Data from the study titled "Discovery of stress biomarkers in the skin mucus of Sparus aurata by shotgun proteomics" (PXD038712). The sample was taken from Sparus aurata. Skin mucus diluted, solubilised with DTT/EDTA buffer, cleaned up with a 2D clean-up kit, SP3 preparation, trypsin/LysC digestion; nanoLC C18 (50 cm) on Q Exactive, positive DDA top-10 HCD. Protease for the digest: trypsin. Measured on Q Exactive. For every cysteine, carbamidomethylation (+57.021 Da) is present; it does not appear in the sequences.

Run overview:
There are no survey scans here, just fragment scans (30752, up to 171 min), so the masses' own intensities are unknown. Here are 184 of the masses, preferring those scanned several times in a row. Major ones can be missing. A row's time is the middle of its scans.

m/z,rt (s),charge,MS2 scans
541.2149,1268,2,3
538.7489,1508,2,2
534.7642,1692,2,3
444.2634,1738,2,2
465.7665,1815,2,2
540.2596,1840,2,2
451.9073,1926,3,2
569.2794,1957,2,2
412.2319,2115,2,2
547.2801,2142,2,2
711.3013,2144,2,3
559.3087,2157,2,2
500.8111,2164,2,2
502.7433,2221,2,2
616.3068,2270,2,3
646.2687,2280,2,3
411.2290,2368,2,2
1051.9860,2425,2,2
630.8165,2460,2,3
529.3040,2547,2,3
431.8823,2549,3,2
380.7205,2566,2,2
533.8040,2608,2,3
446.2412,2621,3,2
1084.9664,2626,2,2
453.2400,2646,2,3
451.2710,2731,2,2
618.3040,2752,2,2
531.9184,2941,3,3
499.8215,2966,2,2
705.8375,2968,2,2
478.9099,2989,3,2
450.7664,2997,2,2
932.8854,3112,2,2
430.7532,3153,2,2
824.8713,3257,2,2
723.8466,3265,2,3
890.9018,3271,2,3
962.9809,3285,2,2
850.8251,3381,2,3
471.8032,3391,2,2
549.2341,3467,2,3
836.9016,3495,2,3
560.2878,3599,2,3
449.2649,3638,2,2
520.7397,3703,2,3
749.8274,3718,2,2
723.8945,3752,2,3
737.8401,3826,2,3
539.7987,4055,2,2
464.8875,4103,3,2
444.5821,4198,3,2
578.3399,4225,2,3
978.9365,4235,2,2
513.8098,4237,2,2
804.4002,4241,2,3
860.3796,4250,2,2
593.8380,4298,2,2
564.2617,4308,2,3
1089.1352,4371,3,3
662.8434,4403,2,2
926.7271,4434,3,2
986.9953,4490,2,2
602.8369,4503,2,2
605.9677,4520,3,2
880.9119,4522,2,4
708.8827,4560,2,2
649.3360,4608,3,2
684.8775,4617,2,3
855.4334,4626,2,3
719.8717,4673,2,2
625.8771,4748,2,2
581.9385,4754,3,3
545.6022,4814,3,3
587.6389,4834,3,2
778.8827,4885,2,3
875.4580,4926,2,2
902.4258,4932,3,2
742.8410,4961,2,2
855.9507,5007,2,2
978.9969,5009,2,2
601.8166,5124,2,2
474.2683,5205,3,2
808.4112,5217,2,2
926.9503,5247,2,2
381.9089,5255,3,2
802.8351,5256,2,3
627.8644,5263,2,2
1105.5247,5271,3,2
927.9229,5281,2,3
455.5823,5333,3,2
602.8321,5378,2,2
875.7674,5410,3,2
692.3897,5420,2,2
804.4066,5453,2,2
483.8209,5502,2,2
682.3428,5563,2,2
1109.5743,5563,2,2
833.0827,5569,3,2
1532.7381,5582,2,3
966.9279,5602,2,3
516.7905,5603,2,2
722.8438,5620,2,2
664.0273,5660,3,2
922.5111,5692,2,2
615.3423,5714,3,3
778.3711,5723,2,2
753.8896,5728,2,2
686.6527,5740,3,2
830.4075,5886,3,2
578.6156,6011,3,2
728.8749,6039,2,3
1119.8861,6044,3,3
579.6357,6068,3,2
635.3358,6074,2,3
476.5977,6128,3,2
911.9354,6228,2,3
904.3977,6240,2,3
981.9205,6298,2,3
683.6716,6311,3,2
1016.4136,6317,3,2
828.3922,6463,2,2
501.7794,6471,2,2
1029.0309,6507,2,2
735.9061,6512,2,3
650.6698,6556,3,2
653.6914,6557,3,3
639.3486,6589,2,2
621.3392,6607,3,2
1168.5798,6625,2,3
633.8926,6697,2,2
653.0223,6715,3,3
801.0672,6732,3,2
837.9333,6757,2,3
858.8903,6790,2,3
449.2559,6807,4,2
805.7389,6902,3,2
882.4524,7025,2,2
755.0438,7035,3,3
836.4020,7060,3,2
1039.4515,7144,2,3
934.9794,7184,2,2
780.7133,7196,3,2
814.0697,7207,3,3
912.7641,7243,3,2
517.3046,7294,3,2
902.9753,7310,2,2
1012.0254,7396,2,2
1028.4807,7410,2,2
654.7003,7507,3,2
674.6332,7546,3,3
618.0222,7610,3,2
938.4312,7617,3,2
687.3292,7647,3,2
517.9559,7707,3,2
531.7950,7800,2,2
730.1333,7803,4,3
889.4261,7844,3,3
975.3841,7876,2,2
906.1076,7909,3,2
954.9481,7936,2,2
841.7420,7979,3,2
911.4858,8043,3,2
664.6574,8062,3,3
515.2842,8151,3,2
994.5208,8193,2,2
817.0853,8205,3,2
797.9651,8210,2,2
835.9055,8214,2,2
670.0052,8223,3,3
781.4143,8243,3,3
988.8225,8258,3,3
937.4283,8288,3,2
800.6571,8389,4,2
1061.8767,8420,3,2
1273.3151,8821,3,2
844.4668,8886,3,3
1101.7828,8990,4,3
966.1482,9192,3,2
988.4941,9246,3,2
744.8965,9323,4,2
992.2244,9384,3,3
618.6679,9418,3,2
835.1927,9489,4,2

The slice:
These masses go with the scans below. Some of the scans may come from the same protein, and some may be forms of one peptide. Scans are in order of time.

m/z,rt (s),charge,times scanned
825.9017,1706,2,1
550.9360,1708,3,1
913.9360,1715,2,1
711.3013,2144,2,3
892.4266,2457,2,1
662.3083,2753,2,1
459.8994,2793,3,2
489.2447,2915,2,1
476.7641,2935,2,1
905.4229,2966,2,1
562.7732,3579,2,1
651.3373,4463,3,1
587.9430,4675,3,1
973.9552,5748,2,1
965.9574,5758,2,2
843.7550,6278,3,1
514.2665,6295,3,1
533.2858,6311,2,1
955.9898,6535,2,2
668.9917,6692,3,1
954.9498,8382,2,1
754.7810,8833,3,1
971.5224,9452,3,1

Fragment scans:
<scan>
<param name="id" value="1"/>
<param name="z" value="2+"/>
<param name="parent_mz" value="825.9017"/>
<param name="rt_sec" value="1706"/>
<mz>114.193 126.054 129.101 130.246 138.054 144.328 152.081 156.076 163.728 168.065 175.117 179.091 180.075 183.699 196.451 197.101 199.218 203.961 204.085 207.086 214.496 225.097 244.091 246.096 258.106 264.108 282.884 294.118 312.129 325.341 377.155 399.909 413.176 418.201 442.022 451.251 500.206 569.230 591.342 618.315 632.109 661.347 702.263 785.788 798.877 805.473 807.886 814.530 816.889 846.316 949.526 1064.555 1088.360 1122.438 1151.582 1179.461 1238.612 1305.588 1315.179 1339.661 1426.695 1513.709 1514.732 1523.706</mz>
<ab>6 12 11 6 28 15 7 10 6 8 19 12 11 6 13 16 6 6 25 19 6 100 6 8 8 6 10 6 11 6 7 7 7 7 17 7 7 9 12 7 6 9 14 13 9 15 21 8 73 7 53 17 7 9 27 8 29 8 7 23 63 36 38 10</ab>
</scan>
Hits:
1. HSSTSSDGSTITTITR, firm
Protein: AHNAK nucleoprotein (AHNAK, A0A671VWS5)
Matched peaks:
175.117 y1
197.101 a2
207.086 b2-18
225.097 b2
294.118 b3-18
312.129 b3
413.176 b4
500.206 b5
569.230 b6-18
591.342 y5
702.263 b7
805.473 y7
816.889 prec-18^2
846.316 b9
949.526 y9
1064.555 y10
1151.582 y11
1238.612 y12
1339.661 y13
1426.695 y14

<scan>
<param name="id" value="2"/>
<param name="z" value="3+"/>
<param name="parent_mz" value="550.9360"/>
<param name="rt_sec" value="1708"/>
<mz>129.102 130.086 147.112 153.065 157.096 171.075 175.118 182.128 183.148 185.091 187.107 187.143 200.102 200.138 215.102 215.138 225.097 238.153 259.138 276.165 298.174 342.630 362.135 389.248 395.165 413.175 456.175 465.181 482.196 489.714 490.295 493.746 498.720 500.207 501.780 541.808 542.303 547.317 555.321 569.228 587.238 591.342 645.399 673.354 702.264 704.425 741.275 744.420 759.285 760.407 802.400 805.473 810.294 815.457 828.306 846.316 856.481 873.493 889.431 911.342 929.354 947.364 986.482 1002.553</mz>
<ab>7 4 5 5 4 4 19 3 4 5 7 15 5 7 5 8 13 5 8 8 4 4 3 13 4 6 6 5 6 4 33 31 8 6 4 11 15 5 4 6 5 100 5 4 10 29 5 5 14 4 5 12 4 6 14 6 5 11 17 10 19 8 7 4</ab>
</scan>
Same neutral mass as scan 1, in a different charge state and at about the same time. Shared peaks include scan 1's b2, b4, b5, b7, b9, y1, y5 and y7.
Hits:
1. HSSTSSDGSTITTITR, firm
Protein: AHNAK nucleoprotein (AHNAK, A0A671VWS5)
Matched peaks:
175.118 y1
187.143 int TI-28
215.138 int TI
225.097 b2
259.138 y2-17
276.165 y2
342.630 b7-18^2
389.248 y3
395.165 b4-18
413.175 b4
465.181 b10-18^2
482.196 b5-18
490.295 y4
500.207 b5
569.228 b6-18
587.238 b6
591.342 y5
702.264 b7
704.425 y6
741.275 b8-18
759.285 b8
805.473 y7
828.306 b9-18
846.316 b9
929.354 b10-18
947.364 b10

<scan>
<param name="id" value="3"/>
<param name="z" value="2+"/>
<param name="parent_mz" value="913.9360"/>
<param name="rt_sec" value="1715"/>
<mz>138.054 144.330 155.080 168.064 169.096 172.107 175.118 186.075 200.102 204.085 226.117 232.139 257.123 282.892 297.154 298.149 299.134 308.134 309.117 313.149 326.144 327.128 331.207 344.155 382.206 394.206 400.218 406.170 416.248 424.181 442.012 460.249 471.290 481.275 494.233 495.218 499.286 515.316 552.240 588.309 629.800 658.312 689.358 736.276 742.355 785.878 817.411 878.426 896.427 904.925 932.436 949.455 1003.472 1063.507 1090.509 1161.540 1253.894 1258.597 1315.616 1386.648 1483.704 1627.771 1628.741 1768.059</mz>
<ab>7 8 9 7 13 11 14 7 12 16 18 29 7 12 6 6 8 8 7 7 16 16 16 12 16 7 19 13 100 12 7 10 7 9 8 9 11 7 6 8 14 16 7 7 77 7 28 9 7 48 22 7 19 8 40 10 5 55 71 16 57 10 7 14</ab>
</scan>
Hits:
1. QAGSPAGPASADQTQEVGR, firm
Protein: Serine/threonine-protein kinase MRCK alpha (CDC42BPA, A0A671WQL0)
Matched peaks:
155.080 int GP
169.096 int PA
172.107 a2
175.118 y1
200.102 b2
226.117 int PAG
232.139 y2
257.123 b3
297.154 int AGPA
313.149 int AGSP
326.144 b4-18
327.128 b4-17
331.207 y3
344.155 b4
394.206 int PAGPA
424.181 b5-17
460.249 y4
494.233 b6-18
495.218 b6-17
552.240 b7-17
588.309 y5
629.800 y12^2
658.312 y13^2
689.358 y6
742.355 y15^2
785.878 y16^2
817.411 y7
904.925 prec-18^2
932.436 y8
1003.472 y9
1090.509 y10
1161.540 y11
1258.597 y12
1315.616 y13
1386.648 y14
1483.704 y15
1627.771 y17

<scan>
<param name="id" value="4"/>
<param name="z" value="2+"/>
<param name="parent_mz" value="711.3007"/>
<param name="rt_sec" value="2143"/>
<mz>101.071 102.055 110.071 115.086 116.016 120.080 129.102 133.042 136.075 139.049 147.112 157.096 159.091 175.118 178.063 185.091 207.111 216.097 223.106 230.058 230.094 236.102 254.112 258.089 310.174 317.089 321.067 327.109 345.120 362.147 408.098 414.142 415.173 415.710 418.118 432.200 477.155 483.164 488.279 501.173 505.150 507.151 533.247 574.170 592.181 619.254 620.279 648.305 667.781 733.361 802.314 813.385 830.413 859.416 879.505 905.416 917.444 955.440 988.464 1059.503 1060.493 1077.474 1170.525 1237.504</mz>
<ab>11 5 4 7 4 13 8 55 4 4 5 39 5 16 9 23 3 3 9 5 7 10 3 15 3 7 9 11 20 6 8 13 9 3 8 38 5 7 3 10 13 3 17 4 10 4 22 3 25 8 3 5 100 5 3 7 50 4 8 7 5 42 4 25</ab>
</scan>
Hits:
1. SPCCSPLSTPCR, firm
Protein: AHNAK nucleoprotein (AHNAK, A0A671VWS5)
Matched peaks:
133.042 imm C(cam)
157.096 a2
175.118 y1
185.091 b2
230.094 int PC-28
258.089 int PC
321.067 int CC
327.109 b3-18
345.120 b3
408.098 int CCS
415.173 y3-17
415.710 y7^2
418.118 int PCC
432.200 y3
477.155 a4
505.150 b4
533.247 y4
574.170 b5-18
592.181 b5
619.254 y10^2
620.279 y5
667.781 y11^2
733.361 y6
802.314 b7
813.385 y7-17
830.413 y7
917.444 y8
1077.474 y9
1237.504 y10

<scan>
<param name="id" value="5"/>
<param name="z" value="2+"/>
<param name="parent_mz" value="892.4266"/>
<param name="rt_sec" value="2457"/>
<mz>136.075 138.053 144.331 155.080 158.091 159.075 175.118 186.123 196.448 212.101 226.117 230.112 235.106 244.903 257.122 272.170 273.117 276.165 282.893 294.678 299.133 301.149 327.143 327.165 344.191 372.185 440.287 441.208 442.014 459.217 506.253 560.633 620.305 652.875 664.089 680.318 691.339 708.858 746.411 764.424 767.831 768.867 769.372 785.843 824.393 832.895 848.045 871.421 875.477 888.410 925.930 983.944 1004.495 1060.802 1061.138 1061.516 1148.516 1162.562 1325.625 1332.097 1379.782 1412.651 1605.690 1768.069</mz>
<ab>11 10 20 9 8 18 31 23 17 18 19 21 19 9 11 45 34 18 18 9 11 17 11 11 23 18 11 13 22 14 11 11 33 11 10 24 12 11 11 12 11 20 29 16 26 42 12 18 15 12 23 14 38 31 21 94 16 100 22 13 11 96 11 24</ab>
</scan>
Hits:
1. ASNVSYTGPQVSSTETR, firm
Protein: AHNAK nucleoprotein (AHNAK, A0A671VWS5)
Matched peaks:
136.075 imm Y
158.091 y1-17
159.075 b2
175.118 y1
273.117 b3
276.165 y2
301.149 int SNV
344.191 a4
372.185 b4
441.208 b5-18
459.217 b5
506.253 y4
680.318 y6
1004.495 y9
1061.516 y10
1162.562 y11
1325.625 y12
1412.651 y13

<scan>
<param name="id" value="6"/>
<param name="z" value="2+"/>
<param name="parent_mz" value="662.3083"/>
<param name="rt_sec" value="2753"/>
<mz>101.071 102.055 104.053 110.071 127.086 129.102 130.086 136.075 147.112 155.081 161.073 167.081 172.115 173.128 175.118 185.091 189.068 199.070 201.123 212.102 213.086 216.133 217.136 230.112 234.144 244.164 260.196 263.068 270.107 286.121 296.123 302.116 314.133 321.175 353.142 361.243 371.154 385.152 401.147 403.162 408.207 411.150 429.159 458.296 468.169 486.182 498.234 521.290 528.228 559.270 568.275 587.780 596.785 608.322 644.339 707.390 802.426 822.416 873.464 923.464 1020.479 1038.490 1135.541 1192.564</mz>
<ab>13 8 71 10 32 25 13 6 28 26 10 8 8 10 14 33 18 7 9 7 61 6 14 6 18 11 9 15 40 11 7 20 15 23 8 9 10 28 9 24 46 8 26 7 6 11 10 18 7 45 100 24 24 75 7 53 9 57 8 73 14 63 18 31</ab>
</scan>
Hits:
1. MGPDTDVSLSSSK, firm
Protein: AHNAK nucleoprotein (AHNAK, A0A671VWS5)
Matched peaks:
104.053 imm M
127.086 int GP-28
129.102 y1-18
130.086 y1-17
147.112 y1
155.081 int GP
161.073 a2
173.128 int SL-28
185.091 int PD-28
189.068 b2
201.123 int SL
213.086 int PD
216.133 y2-18
234.144 y2
270.107 int GPD
286.121 b3
296.123 int PDT-18
314.133 int PDT
321.175 y3
371.154 int GPDT
401.147 b4
408.207 y4
429.159 int PDTD
521.290 y5
528.228 int PDTDV
559.270 y11-18^2
568.275 y11^2
587.780 y12-18^2
596.785 y12^2
608.322 y6
707.390 y7
822.416 y8
923.464 y9
1020.479 y10-18
1038.490 y10
1135.541 y11
1192.564 y12

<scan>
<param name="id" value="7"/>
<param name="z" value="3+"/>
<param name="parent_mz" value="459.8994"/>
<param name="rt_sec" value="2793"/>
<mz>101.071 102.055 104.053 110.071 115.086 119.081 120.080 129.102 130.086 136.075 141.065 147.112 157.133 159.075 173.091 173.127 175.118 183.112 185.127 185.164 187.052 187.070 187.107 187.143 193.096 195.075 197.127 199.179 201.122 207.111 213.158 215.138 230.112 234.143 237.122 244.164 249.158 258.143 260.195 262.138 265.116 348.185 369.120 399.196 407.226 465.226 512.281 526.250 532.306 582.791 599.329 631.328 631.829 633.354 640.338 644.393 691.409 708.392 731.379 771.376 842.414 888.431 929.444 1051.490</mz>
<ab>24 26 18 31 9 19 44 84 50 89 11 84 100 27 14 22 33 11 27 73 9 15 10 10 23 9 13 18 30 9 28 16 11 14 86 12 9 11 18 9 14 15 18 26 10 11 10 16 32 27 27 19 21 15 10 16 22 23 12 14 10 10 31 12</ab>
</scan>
Hits:
1. AITYSAMQIHDK, firm
Protein: Protein archease (ZBTB8OS, A0A671XGJ0)
Matched peaks:
101.071 imm Q
104.053 imm M
110.071 imm H
129.102 y1-18
130.086 y1-17
136.075 imm Y
147.112 y1
157.133 a2
185.127 b2
262.138 y2
399.196 y3
465.226 y8^2
512.281 y4
640.338 y5
771.376 y6
842.414 y7
929.444 y8

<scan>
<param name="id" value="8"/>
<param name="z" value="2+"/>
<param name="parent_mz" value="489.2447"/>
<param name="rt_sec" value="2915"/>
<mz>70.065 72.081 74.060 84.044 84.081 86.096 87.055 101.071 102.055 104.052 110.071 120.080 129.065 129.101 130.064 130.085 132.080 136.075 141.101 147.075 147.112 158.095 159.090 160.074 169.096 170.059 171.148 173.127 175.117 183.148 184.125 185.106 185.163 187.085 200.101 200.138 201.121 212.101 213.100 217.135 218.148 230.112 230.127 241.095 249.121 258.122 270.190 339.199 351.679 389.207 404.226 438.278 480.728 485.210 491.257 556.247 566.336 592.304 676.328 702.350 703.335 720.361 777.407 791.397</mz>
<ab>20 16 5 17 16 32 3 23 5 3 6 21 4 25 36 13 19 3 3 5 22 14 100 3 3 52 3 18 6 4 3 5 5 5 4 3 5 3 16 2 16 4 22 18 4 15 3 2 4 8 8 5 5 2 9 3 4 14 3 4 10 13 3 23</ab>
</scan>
Hits:
1. WAQTSWAK, firm
Protein: Large ribosomal subunit protein eL14 (RPL14, A0A671UJY1)
Matched peaks:
74.060 imm T
84.044 imm Q-17
84.081 imm K-17
101.071 imm Q
129.101 y1-18
130.085 y1-17
147.112 y1
159.090 imm W
200.138 y2-18
201.121 y2-17
218.148 y2
230.127 a2
258.122 b2
351.679 y6-18^2
404.226 y3
480.728 prec-17^2
491.257 y4
556.247 b5-18
592.304 y5
702.350 y6-18
703.335 y6-17
720.361 y6
791.397 y7

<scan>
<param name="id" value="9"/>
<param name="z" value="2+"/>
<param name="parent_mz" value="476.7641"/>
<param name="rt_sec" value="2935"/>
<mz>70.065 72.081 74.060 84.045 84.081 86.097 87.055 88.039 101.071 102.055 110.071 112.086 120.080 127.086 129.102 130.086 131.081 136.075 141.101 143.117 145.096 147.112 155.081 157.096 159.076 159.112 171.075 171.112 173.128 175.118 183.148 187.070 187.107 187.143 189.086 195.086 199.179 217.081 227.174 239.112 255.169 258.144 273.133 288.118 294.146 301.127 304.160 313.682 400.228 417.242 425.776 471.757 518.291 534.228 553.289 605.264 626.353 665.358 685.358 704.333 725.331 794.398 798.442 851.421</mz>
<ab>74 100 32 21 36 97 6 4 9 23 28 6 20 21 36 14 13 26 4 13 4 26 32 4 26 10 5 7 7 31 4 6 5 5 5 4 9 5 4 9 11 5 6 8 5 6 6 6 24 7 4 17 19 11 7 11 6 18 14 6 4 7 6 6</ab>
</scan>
Hits:
1. GPLGIDPQR, firm
Protein: Serine/threonine-protein kinase MRCK alpha (CDC42BPA, A0A671WQL0)
Matched peaks:
70.065 imm P
84.045 imm Q-17
86.097 imm L/I
88.039 imm D
101.071 imm Q
112.086 imm R-17
127.086 a2
155.081 b2
175.118 y1
400.228 y3
685.358 y6
798.442 y7
Another precursor seems to contribute: TGEFTLER (2+, m/z 476.74): b2 159.076, b3 288.118, y2 304.160, y3 417.242, y4 518.291, y5 665.358, y6 794.398, y7 851.421

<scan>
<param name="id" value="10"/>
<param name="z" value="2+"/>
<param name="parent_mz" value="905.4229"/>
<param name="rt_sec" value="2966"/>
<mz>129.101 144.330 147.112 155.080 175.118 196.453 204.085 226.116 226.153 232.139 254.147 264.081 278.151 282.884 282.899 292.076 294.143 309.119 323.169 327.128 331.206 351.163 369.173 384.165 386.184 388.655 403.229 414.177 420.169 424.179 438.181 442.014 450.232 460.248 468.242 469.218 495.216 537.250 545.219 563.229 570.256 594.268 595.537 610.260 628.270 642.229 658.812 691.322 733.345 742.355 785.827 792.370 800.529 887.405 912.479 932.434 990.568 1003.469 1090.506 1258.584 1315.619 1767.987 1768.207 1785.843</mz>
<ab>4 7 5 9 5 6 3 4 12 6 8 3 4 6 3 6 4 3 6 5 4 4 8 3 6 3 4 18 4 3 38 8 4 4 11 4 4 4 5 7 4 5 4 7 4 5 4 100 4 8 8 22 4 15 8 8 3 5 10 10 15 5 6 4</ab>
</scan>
Against scan 3, the neutral mass is about 17.03 Da lighter. Recurring here: scan 3's y3, y4, y8, y9, y10, y12, y13 and y15^2. Shifted by that mass: scan 3's b4 to 327.128.
Hits:
1. (-17.03)-QAGSPAGPASADQTQEVGR, firm
Protein: Serine/threonine-protein kinase MRCK alpha (CDC42BPA, A0A671WQL0)
Matched peaks:
155.080 a2
175.118 y1
226.116 int PAG
232.139 y2
309.119 b4-18
323.169 int PAGP
327.128 b4
331.206 y3
424.179 b5
460.248 y4
495.216 b6
733.345 y15-18^2
742.355 y15^2
932.434 y8
1003.469 y9
1090.506 y10
1258.584 y12
1315.619 y13

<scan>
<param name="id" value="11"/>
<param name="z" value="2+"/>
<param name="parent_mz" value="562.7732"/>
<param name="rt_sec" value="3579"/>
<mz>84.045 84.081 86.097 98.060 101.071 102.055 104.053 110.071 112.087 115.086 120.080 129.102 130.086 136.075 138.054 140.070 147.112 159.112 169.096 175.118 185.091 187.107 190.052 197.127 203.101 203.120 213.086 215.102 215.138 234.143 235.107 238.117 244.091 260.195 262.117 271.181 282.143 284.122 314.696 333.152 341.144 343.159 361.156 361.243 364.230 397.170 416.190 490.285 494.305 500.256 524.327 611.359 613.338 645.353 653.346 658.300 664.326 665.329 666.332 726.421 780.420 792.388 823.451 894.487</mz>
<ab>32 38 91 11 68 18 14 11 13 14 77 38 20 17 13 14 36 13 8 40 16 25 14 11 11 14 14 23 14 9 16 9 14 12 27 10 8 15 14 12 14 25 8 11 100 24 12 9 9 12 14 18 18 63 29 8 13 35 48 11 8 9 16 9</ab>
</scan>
Hits:
1. GGFAM(+15.99)PSSNIK, firm
Protein: AHNAK nucleoprotein (AHNAK, A0A671VWS5)
Matched peaks:
84.081 imm K-17
86.097 imm L/I
104.053 imm M
120.080 imm F
129.102 y1-18
130.086 y1-17
147.112 y1
260.195 y2
262.117 b3
333.152 b4
416.190 b5-64
645.353 y6
792.388 y7

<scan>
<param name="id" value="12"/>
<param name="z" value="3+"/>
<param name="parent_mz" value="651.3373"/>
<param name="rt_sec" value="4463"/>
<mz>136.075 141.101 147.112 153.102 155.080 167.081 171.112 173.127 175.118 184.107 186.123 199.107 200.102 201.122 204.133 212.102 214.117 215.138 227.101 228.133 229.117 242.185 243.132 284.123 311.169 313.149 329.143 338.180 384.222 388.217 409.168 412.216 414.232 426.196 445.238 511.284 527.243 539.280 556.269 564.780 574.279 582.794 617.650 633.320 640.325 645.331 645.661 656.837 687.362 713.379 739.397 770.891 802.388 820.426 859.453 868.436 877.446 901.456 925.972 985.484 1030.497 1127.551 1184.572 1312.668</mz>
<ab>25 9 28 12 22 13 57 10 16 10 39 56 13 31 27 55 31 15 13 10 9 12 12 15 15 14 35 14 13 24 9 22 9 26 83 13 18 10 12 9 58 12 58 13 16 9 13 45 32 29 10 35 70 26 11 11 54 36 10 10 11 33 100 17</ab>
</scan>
Hits:
1. TPNVDIKGPEVDIEGPSGK, firm
Protein: AHNAK nucleoprotein (AHNAK, A0A671VWS5)
Matched peaks:
147.112 y1
155.080 int GP
171.112 a2
184.107 int PN-28
186.123 y2-18
199.107 b2
201.122 int DI-28
204.133 y2
212.102 int PN
214.117 y5-18^2
215.138 int IE-28
227.101 int PE
229.117 int DI
242.185 int IK
243.132 int IE
284.123 int GPE
311.169 int PNV
313.149 b3
329.143 int NVD
384.222 a4
388.217 y4
412.216 b4
414.232 int DIKG
426.196 int PNVD
445.238 y5
527.243 b5
539.280 int PNVDI
556.269 y6-18
574.279 y6
617.650 y18^3
633.320 b12^2
640.325 b6
645.331 prec-18^3
645.661 prec-17^3
656.837 y13^2
687.362 y7
713.379 y14^2
770.891 y15^2
802.388 y8
820.426 y16^2
868.436 y17-18^2
877.446 y17^2
901.456 y9
925.972 y18^2
1030.497 y10
1127.551 y11
1184.572 y12
1312.668 y13

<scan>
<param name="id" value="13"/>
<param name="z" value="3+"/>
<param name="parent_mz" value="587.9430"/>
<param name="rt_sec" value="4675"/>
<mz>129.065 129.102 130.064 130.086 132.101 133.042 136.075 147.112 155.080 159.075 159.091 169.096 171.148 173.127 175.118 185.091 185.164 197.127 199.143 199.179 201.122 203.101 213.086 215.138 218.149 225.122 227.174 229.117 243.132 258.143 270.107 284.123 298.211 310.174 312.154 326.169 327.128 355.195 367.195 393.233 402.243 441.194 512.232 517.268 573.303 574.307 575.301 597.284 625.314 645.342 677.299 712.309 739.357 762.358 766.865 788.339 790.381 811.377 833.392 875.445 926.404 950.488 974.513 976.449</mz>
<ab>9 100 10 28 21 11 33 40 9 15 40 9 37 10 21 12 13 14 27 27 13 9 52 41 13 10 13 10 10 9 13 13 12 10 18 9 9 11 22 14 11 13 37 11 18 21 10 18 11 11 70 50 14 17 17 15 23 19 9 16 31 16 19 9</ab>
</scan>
Hits:
1. APDVEIGGPDVDTEGYK, firm
Protein: AHNAK nucleoprotein (AHNAK, A0A671VWS5)
Matched peaks:
129.102 y1-18
130.086 y1-17
136.075 imm Y
147.112 y1
169.096 b2
270.107 int GPD
284.123 b3
310.174 y2
312.154 int PDV
327.128 int GGPD
367.195 y3
441.194 int PDVE
512.232 b5
597.284 y5
625.314 b6
712.309 y6
739.357 b8
811.377 y7
926.404 y8
Another precursor seems to contribute: DADKETQWICDQVR (3+, m/z 588.60): y1 175.118, y3 402.243, y4 517.268, y5 677.299, b7 788.339, y6 790.381

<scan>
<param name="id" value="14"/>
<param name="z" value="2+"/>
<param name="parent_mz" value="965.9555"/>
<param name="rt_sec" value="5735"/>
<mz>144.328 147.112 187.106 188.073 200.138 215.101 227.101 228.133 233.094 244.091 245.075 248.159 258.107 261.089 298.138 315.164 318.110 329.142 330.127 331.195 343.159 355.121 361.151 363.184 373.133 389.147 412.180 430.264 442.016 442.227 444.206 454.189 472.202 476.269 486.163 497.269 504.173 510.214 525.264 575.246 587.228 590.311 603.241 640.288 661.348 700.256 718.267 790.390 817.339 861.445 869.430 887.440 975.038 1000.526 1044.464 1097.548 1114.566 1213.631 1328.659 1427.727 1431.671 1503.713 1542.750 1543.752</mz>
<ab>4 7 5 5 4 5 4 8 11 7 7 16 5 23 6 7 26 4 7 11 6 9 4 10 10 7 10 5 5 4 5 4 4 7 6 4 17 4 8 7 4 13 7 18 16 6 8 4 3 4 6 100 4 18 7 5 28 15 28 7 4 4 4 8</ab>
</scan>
Hits:
1. MEGADVDVNLPEANIDTK, firm
Protein: AHNAK nucleoprotein (AHNAK, A0A671VWS5)
Matched peaks:
147.112 y1
187.106 int DV-28
200.138 int NL-28
215.101 int DV
227.101 int PE
228.133 int NL
233.094 a2
244.091 int GAD
248.159 y2
258.107 int EGA
261.089 b2
298.138 int PEA
318.110 b3
329.142 int DVN
330.127 int DVD
343.159 int NID
361.151 a4
363.184 y3
373.133 int EGAD
389.147 b4
412.180 int PEAN
442.227 int DVNL
444.206 int NIDT
476.269 y4
486.163 b5-18
504.173 b5
525.264 int PEANI
575.246 a6
590.311 y5
603.241 b6
640.288 int PEANID
661.348 y6
700.256 b7-18
718.267 b7
790.390 y7
817.339 b8
869.430 y8-18
887.440 y8
1000.526 y9
1044.464 b10
1097.548 y10-17
1114.566 y10
1213.631 y11
1328.659 y12
1427.727 y13
1542.750 y14

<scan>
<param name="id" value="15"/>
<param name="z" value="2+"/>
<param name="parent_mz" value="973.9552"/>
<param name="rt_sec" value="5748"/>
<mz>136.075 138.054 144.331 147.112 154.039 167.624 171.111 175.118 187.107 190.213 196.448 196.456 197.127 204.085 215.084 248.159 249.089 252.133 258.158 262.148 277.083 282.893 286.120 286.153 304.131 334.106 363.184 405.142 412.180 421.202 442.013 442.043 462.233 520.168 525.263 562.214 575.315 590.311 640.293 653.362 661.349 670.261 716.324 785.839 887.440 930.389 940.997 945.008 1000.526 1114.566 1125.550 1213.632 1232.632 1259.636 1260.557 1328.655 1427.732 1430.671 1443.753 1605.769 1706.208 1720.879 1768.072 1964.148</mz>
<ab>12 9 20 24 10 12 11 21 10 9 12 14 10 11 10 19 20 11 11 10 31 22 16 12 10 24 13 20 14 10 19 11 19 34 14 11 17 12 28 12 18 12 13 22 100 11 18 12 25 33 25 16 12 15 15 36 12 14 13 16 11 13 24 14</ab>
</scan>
Against scan 14, this peptide measures about 16.00 Da heavier. Shared peaks include scan 14's y5, y6, y8, y9, y10, y11, y12 and y13. Shifted by that mass: scan 14's b2 to 277.083, b3 to 334.106, b4 to 405.142, b5 to 520.168.
Hits:
1. M(+15.99)EGADVDVNLPEANIDTK, firm
Protein: AHNAK nucleoprotein (AHNAK, A0A671VWS5)
Matched peaks:
147.112 y1
248.159 y2
249.089 a2
277.083 b2
334.106 b3
363.184 y3
405.142 b4
412.180 int PEAN
520.168 b5
525.263 int PEANI
590.311 y5
640.293 int PEANID
661.349 y6
670.261 b7-64
887.440 y8
1000.526 y9
1114.566 y10
1213.632 y11
1328.655 y12
1427.732 y13

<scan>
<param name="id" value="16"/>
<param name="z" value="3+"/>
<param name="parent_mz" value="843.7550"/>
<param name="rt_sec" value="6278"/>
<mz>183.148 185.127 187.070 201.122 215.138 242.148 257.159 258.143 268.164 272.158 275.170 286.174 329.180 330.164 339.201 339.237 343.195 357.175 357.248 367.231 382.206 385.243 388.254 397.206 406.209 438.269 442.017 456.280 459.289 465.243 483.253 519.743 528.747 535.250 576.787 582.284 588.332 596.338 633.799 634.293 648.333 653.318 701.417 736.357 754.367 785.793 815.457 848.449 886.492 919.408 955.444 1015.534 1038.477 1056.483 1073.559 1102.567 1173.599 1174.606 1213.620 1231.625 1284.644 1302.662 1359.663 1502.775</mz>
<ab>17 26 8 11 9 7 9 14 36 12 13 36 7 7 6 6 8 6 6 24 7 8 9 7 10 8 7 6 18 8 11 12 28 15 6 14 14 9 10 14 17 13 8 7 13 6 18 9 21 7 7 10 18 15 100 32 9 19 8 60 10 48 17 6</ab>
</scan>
Hits: no confident match
Several fragments fit a peptide of similar m/z: AITVAGTPQSIIECVK (2+, m/z 843.96): b2 185.127, b3 286.174, b4 385.243, y3 406.209, b5 456.280, y7 848.449, y9 1073.559, y10 1174.606

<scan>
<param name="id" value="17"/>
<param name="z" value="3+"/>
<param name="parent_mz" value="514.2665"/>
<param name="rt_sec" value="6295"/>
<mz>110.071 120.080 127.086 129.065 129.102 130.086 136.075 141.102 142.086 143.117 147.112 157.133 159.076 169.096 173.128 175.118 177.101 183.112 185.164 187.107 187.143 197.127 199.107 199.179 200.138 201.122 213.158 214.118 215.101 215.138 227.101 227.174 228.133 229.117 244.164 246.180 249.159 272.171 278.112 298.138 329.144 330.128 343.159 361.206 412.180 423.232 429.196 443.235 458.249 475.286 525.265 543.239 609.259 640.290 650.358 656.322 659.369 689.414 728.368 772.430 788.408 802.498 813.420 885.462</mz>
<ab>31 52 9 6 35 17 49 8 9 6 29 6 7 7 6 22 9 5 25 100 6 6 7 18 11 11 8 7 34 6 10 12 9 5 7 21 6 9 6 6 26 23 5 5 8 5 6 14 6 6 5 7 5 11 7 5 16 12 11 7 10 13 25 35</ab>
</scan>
Hits:
1. DVDVNLPEANIDVK, firm
Protein: AHNAK nucleoprotein (AHNAK, A0A671VWS5)
Matched peaks:
129.102 y1-18
130.086 y1-17
147.112 y1
187.107 a2
215.101 b2
246.180 y2
298.138 int PEA
329.144 int DVN
330.128 b3
343.159 int NID
361.206 y3
412.180 int PEAN
429.196 b4
443.235 y8^2
525.265 int PEANI
543.239 b5
640.290 int PEANID
656.322 b6
659.369 y6
788.408 y7
885.462 y8

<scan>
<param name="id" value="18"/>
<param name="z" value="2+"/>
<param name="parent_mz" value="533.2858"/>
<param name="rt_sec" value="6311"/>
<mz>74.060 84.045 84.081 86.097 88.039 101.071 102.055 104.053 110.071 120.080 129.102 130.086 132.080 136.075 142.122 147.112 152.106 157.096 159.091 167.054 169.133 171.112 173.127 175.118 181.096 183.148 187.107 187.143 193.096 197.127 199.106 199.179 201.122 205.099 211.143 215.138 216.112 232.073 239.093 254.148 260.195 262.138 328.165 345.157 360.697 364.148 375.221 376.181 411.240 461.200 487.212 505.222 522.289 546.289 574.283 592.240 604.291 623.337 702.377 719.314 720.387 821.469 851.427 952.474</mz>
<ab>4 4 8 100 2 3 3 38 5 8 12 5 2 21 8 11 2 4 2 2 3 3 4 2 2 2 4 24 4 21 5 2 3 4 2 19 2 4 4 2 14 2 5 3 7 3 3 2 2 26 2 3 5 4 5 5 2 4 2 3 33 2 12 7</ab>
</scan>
Hits:
1. ITMPTFDIK, firm
Protein: AHNAK nucleoprotein (AHNAK, A0A671VWS5)
Matched peaks:
74.060 imm T
84.081 imm K-17
86.097 imm L/I
88.039 imm D
104.053 imm M
120.080 imm F
129.102 y1-18
130.086 y1-17
147.112 y1
171.112 int PT-28
181.096 int PT-18
187.143 a2
197.127 b2-18
199.106 int PT
215.138 b2
260.195 y2
328.165 b3-18
360.697 y6^2
364.148 int TFD
375.221 y3
461.200 int PTFD
522.289 y4
574.283 int PTFDI
623.337 y5
702.377 y6-18
720.387 y6
851.427 y7
952.474 y8
Another precursor seems to contribute: ACLISLGYDVENDK (3+, m/z 532.92): b2 232.073, y2 262.138, b3 345.157, y3 376.181, y4 505.222, y5 604.291, y6 719.314

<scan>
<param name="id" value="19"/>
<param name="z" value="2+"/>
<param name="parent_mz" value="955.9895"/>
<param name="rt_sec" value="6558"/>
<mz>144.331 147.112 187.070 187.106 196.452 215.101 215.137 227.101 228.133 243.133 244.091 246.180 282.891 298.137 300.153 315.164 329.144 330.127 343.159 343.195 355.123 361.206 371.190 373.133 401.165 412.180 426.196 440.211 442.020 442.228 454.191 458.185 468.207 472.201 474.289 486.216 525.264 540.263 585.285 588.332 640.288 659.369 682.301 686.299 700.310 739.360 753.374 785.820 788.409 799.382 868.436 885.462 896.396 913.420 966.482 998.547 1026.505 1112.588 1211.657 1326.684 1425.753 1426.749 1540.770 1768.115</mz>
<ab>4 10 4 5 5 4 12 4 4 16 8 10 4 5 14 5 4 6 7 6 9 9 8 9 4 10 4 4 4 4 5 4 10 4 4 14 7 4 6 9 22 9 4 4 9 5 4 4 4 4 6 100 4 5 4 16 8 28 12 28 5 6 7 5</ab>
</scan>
Relative to scan 17, this peptide measures about 370.19 Da heavier. Recurring here: scan 17's y1, y2, y3, y6, y7 and y8. Moved by the same mass: scan 17's b2 to 585.285 (b6 here), b3 to 700.310 (b7 here), b4 to 799.382 (b8 here), b5 to 913.420 (b9 here), b6 to 1026.505 (b10 here).
Hits:
1. LEGADVDVNLPEANIDVK, firm
Protein: AHNAK nucleoprotein (AHNAK, A0A671VWS5)
Matched peaks:
147.112 y1
187.070 int EG
187.106 int DV-28
215.101 int DV
215.137 a2
227.101 int PE
228.133 int NL
243.133 b2
244.091 int GAD
246.180 y2
298.137 int PEA
300.153 b3
329.144 int DVN
330.127 int DVD
343.159 int NID
343.195 y3-18
361.206 y3
371.190 b4
373.133 int EGAD
401.165 int ADVD
412.180 int PEAN
442.228 int DVNL
468.207 b5-18
474.289 y4
486.216 b5
525.264 int PEANI
585.285 b6
588.332 y5
640.288 int PEANID
659.369 y6
682.301 b7-18
700.310 b7
788.409 y7
799.382 b8
868.436 y8-17
885.462 y8
896.396 b9-17
913.420 b9
998.547 y9
1026.505 b10
1112.588 y10
1211.657 y11
1326.684 y12
1425.753 y13
1426.749 y13 isotope
1540.770 y14

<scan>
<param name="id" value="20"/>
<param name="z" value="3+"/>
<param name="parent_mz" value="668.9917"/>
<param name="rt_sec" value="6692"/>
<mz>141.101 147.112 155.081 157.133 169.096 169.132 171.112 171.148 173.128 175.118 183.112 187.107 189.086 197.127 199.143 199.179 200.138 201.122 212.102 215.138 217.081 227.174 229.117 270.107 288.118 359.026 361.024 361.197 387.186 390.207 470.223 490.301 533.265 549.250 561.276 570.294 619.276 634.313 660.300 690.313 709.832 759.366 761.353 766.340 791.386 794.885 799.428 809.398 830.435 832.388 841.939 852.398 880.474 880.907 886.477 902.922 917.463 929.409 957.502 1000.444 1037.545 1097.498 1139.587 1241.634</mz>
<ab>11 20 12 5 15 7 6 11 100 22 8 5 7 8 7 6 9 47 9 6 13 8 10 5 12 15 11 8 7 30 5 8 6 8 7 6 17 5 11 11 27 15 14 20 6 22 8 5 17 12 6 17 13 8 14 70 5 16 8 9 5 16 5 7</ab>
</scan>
Hits:
1. TRLEALDSASEAAEAEWR, good
Protein: Clathrin light chain (CLTB, A0A671URV8)
Matched peaks:
175.118 y1
361.197 y2
561.276 y4
690.313 y5
761.353 y6
799.428 b7
832.388 y7
957.502 b9

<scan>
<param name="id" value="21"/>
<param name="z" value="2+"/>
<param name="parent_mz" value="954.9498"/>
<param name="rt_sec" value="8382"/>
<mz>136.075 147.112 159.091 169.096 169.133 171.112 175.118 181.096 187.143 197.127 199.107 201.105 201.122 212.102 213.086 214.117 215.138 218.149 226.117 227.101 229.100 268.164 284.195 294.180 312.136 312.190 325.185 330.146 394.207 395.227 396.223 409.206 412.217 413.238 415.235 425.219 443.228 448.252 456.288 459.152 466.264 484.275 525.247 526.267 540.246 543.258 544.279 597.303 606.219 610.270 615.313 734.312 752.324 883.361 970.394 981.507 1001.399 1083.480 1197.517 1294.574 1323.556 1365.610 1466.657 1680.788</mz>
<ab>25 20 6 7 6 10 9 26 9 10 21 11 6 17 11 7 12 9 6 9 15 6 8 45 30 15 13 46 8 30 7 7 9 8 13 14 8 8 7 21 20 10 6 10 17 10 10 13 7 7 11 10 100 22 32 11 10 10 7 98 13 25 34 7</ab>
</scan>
Hits:
1. MPTITAPNISMPDMDFK, firm
Protein: AHNAK nucleoprotein (AHNAK, A0A671VWS5)
Matched peaks:
147.112 y1
169.096 int AP
171.112 int PT-28
181.096 int PT-18
187.143 int TI-28
197.127 int TI-18
199.107 int PT
201.105 a2
201.122 int IS
212.102 int PN
213.086 int PD
215.138 int TI
229.100 b2
294.180 y2
312.136 b3-18
312.190 int PTI
325.185 int PNI
330.146 b3
396.223 int APNI
409.206 y3
412.217 int PNIS
413.238 int PTIT
415.235 a4
425.219 b4-18
443.228 b4
459.152 int PDMD
484.275 int PTITA
526.267 b5-18
540.246 y4
543.258 int PNISM
544.279 b5
597.303 b6-18
606.219 int PDMDF
615.313 b6
734.312 y6-18
752.324 y6
883.361 y7
970.394 y8
1083.480 y9
1197.517 y10
1294.574 y11
1365.610 y12
1466.657 y13
1680.788 y15

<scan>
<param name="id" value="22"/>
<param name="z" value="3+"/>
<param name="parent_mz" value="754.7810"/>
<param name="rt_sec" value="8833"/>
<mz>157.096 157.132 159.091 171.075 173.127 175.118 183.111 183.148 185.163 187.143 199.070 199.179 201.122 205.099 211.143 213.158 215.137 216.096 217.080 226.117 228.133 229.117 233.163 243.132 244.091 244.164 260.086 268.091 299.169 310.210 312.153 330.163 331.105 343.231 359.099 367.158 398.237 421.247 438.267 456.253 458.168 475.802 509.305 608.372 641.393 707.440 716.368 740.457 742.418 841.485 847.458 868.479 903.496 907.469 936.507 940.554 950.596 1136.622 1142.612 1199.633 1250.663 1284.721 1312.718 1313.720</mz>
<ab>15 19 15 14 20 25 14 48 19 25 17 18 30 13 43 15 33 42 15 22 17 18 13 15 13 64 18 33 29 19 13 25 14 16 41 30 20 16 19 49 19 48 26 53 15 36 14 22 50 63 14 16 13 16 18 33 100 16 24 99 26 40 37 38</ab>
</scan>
Hits:
1. LRPFVEVVSDGLPLVQAVVPK, firm
Protein: Neurobeachin-like protein 2 (NBEAL2, A0A671WLL9)
Matched peaks:
175.118 b3-18^2
244.164 y2
260.086 int SDG
299.169 int VQA
310.210 int PLV
343.231 y3
398.237 int VQAV
421.247 b7^2
438.267 int PLVQ
475.802 y9^2
509.305 int PLVQA
608.372 int PLVQAV
641.393 y6
740.457 y7
742.418 b6
841.485 b7
940.554 b8
950.596 y9
1142.612 b10
1199.633 b11
1284.721 a12
1312.718 b12
1313.720 b12 isotope

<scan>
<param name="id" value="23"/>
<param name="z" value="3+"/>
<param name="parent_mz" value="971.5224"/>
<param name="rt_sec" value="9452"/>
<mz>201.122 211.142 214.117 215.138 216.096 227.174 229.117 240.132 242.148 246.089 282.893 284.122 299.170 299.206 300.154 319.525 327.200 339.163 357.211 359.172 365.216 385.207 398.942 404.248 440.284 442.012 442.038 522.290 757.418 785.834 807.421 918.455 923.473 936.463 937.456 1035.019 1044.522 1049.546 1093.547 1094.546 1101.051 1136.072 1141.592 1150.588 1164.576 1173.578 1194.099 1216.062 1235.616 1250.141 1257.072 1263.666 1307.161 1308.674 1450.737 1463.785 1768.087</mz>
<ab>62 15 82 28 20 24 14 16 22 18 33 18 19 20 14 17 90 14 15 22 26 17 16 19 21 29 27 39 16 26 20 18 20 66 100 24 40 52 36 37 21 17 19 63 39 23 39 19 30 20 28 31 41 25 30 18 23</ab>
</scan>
Hits: no confident match

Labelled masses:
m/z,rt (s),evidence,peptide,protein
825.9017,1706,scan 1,HSSTSSDGSTITTITR,AHNAK
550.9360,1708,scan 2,HSSTSSDGSTITTITR,AHNAK
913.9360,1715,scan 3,QAGSPAGPASADQTQEVGR,CDC42BPA
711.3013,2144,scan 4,SPCCSPLSTPCR,AHNAK
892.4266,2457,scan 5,ASNVSYTGPQVSSTETR,AHNAK
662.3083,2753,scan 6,MGPDTDVSLSSSK,AHNAK
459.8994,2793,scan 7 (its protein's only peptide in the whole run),AITYSAMQIHDK,ZBTB8OS (rests on one peptide)
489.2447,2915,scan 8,WAQTSWAK,RPL14
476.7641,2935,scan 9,GPLGIDPQR,CDC42BPA
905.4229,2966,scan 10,(-17.03)-QAGSPAGPASADQTQEVGR,CDC42BPA
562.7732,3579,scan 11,GGFAM(+15.99)PSSNIK,AHNAK
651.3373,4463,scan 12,TPNVDIKGPEVDIEGPSGK,AHNAK
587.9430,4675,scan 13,APDVEIGGPDVDTEGYK,AHNAK
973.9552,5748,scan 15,M(+15.99)EGADVDVNLPEANIDTK,AHNAK
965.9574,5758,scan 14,MEGADVDVNLPEANIDTK,AHNAK
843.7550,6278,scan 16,no label,-
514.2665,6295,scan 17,DVDVNLPEANIDVK,AHNAK
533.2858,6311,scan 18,ITMPTFDIK,AHNAK
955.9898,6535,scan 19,LEGADVDVNLPEANIDVK,AHNAK
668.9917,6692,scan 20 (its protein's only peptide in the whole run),TRLEALDSASEAAEAEWR,CLTB (rests on one peptide)
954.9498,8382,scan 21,MPTITAPNISMPDMDFK,AHNAK
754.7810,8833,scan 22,LRPFVEVVSDGLPLVQAVVPK,NBEAL2
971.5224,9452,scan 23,no label,-

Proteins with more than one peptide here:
- Scans 1, 2, 4, 5, 6, 11, 12, 13, 14, 15, 17, 18, 19 and 21: 12 peptides of AHNAK nucleoprotein (AHNAK, A0A671VWS5). These scans cover residues 26-37, 95-110, 168-184, 504-516, 645-653, 737-753, 866-876, 1001-1033, 1235-1252, 1326-1342 and 1877-1894 of its 6582 residues.
- Scans 3, 9 and 10: 2 peptides of Serine/threonine-protein kinase MRCK alpha (CDC42BPA, A0A671WQL0). These scans cover residues 681-699 and 1119-1127 of its 1761 residues.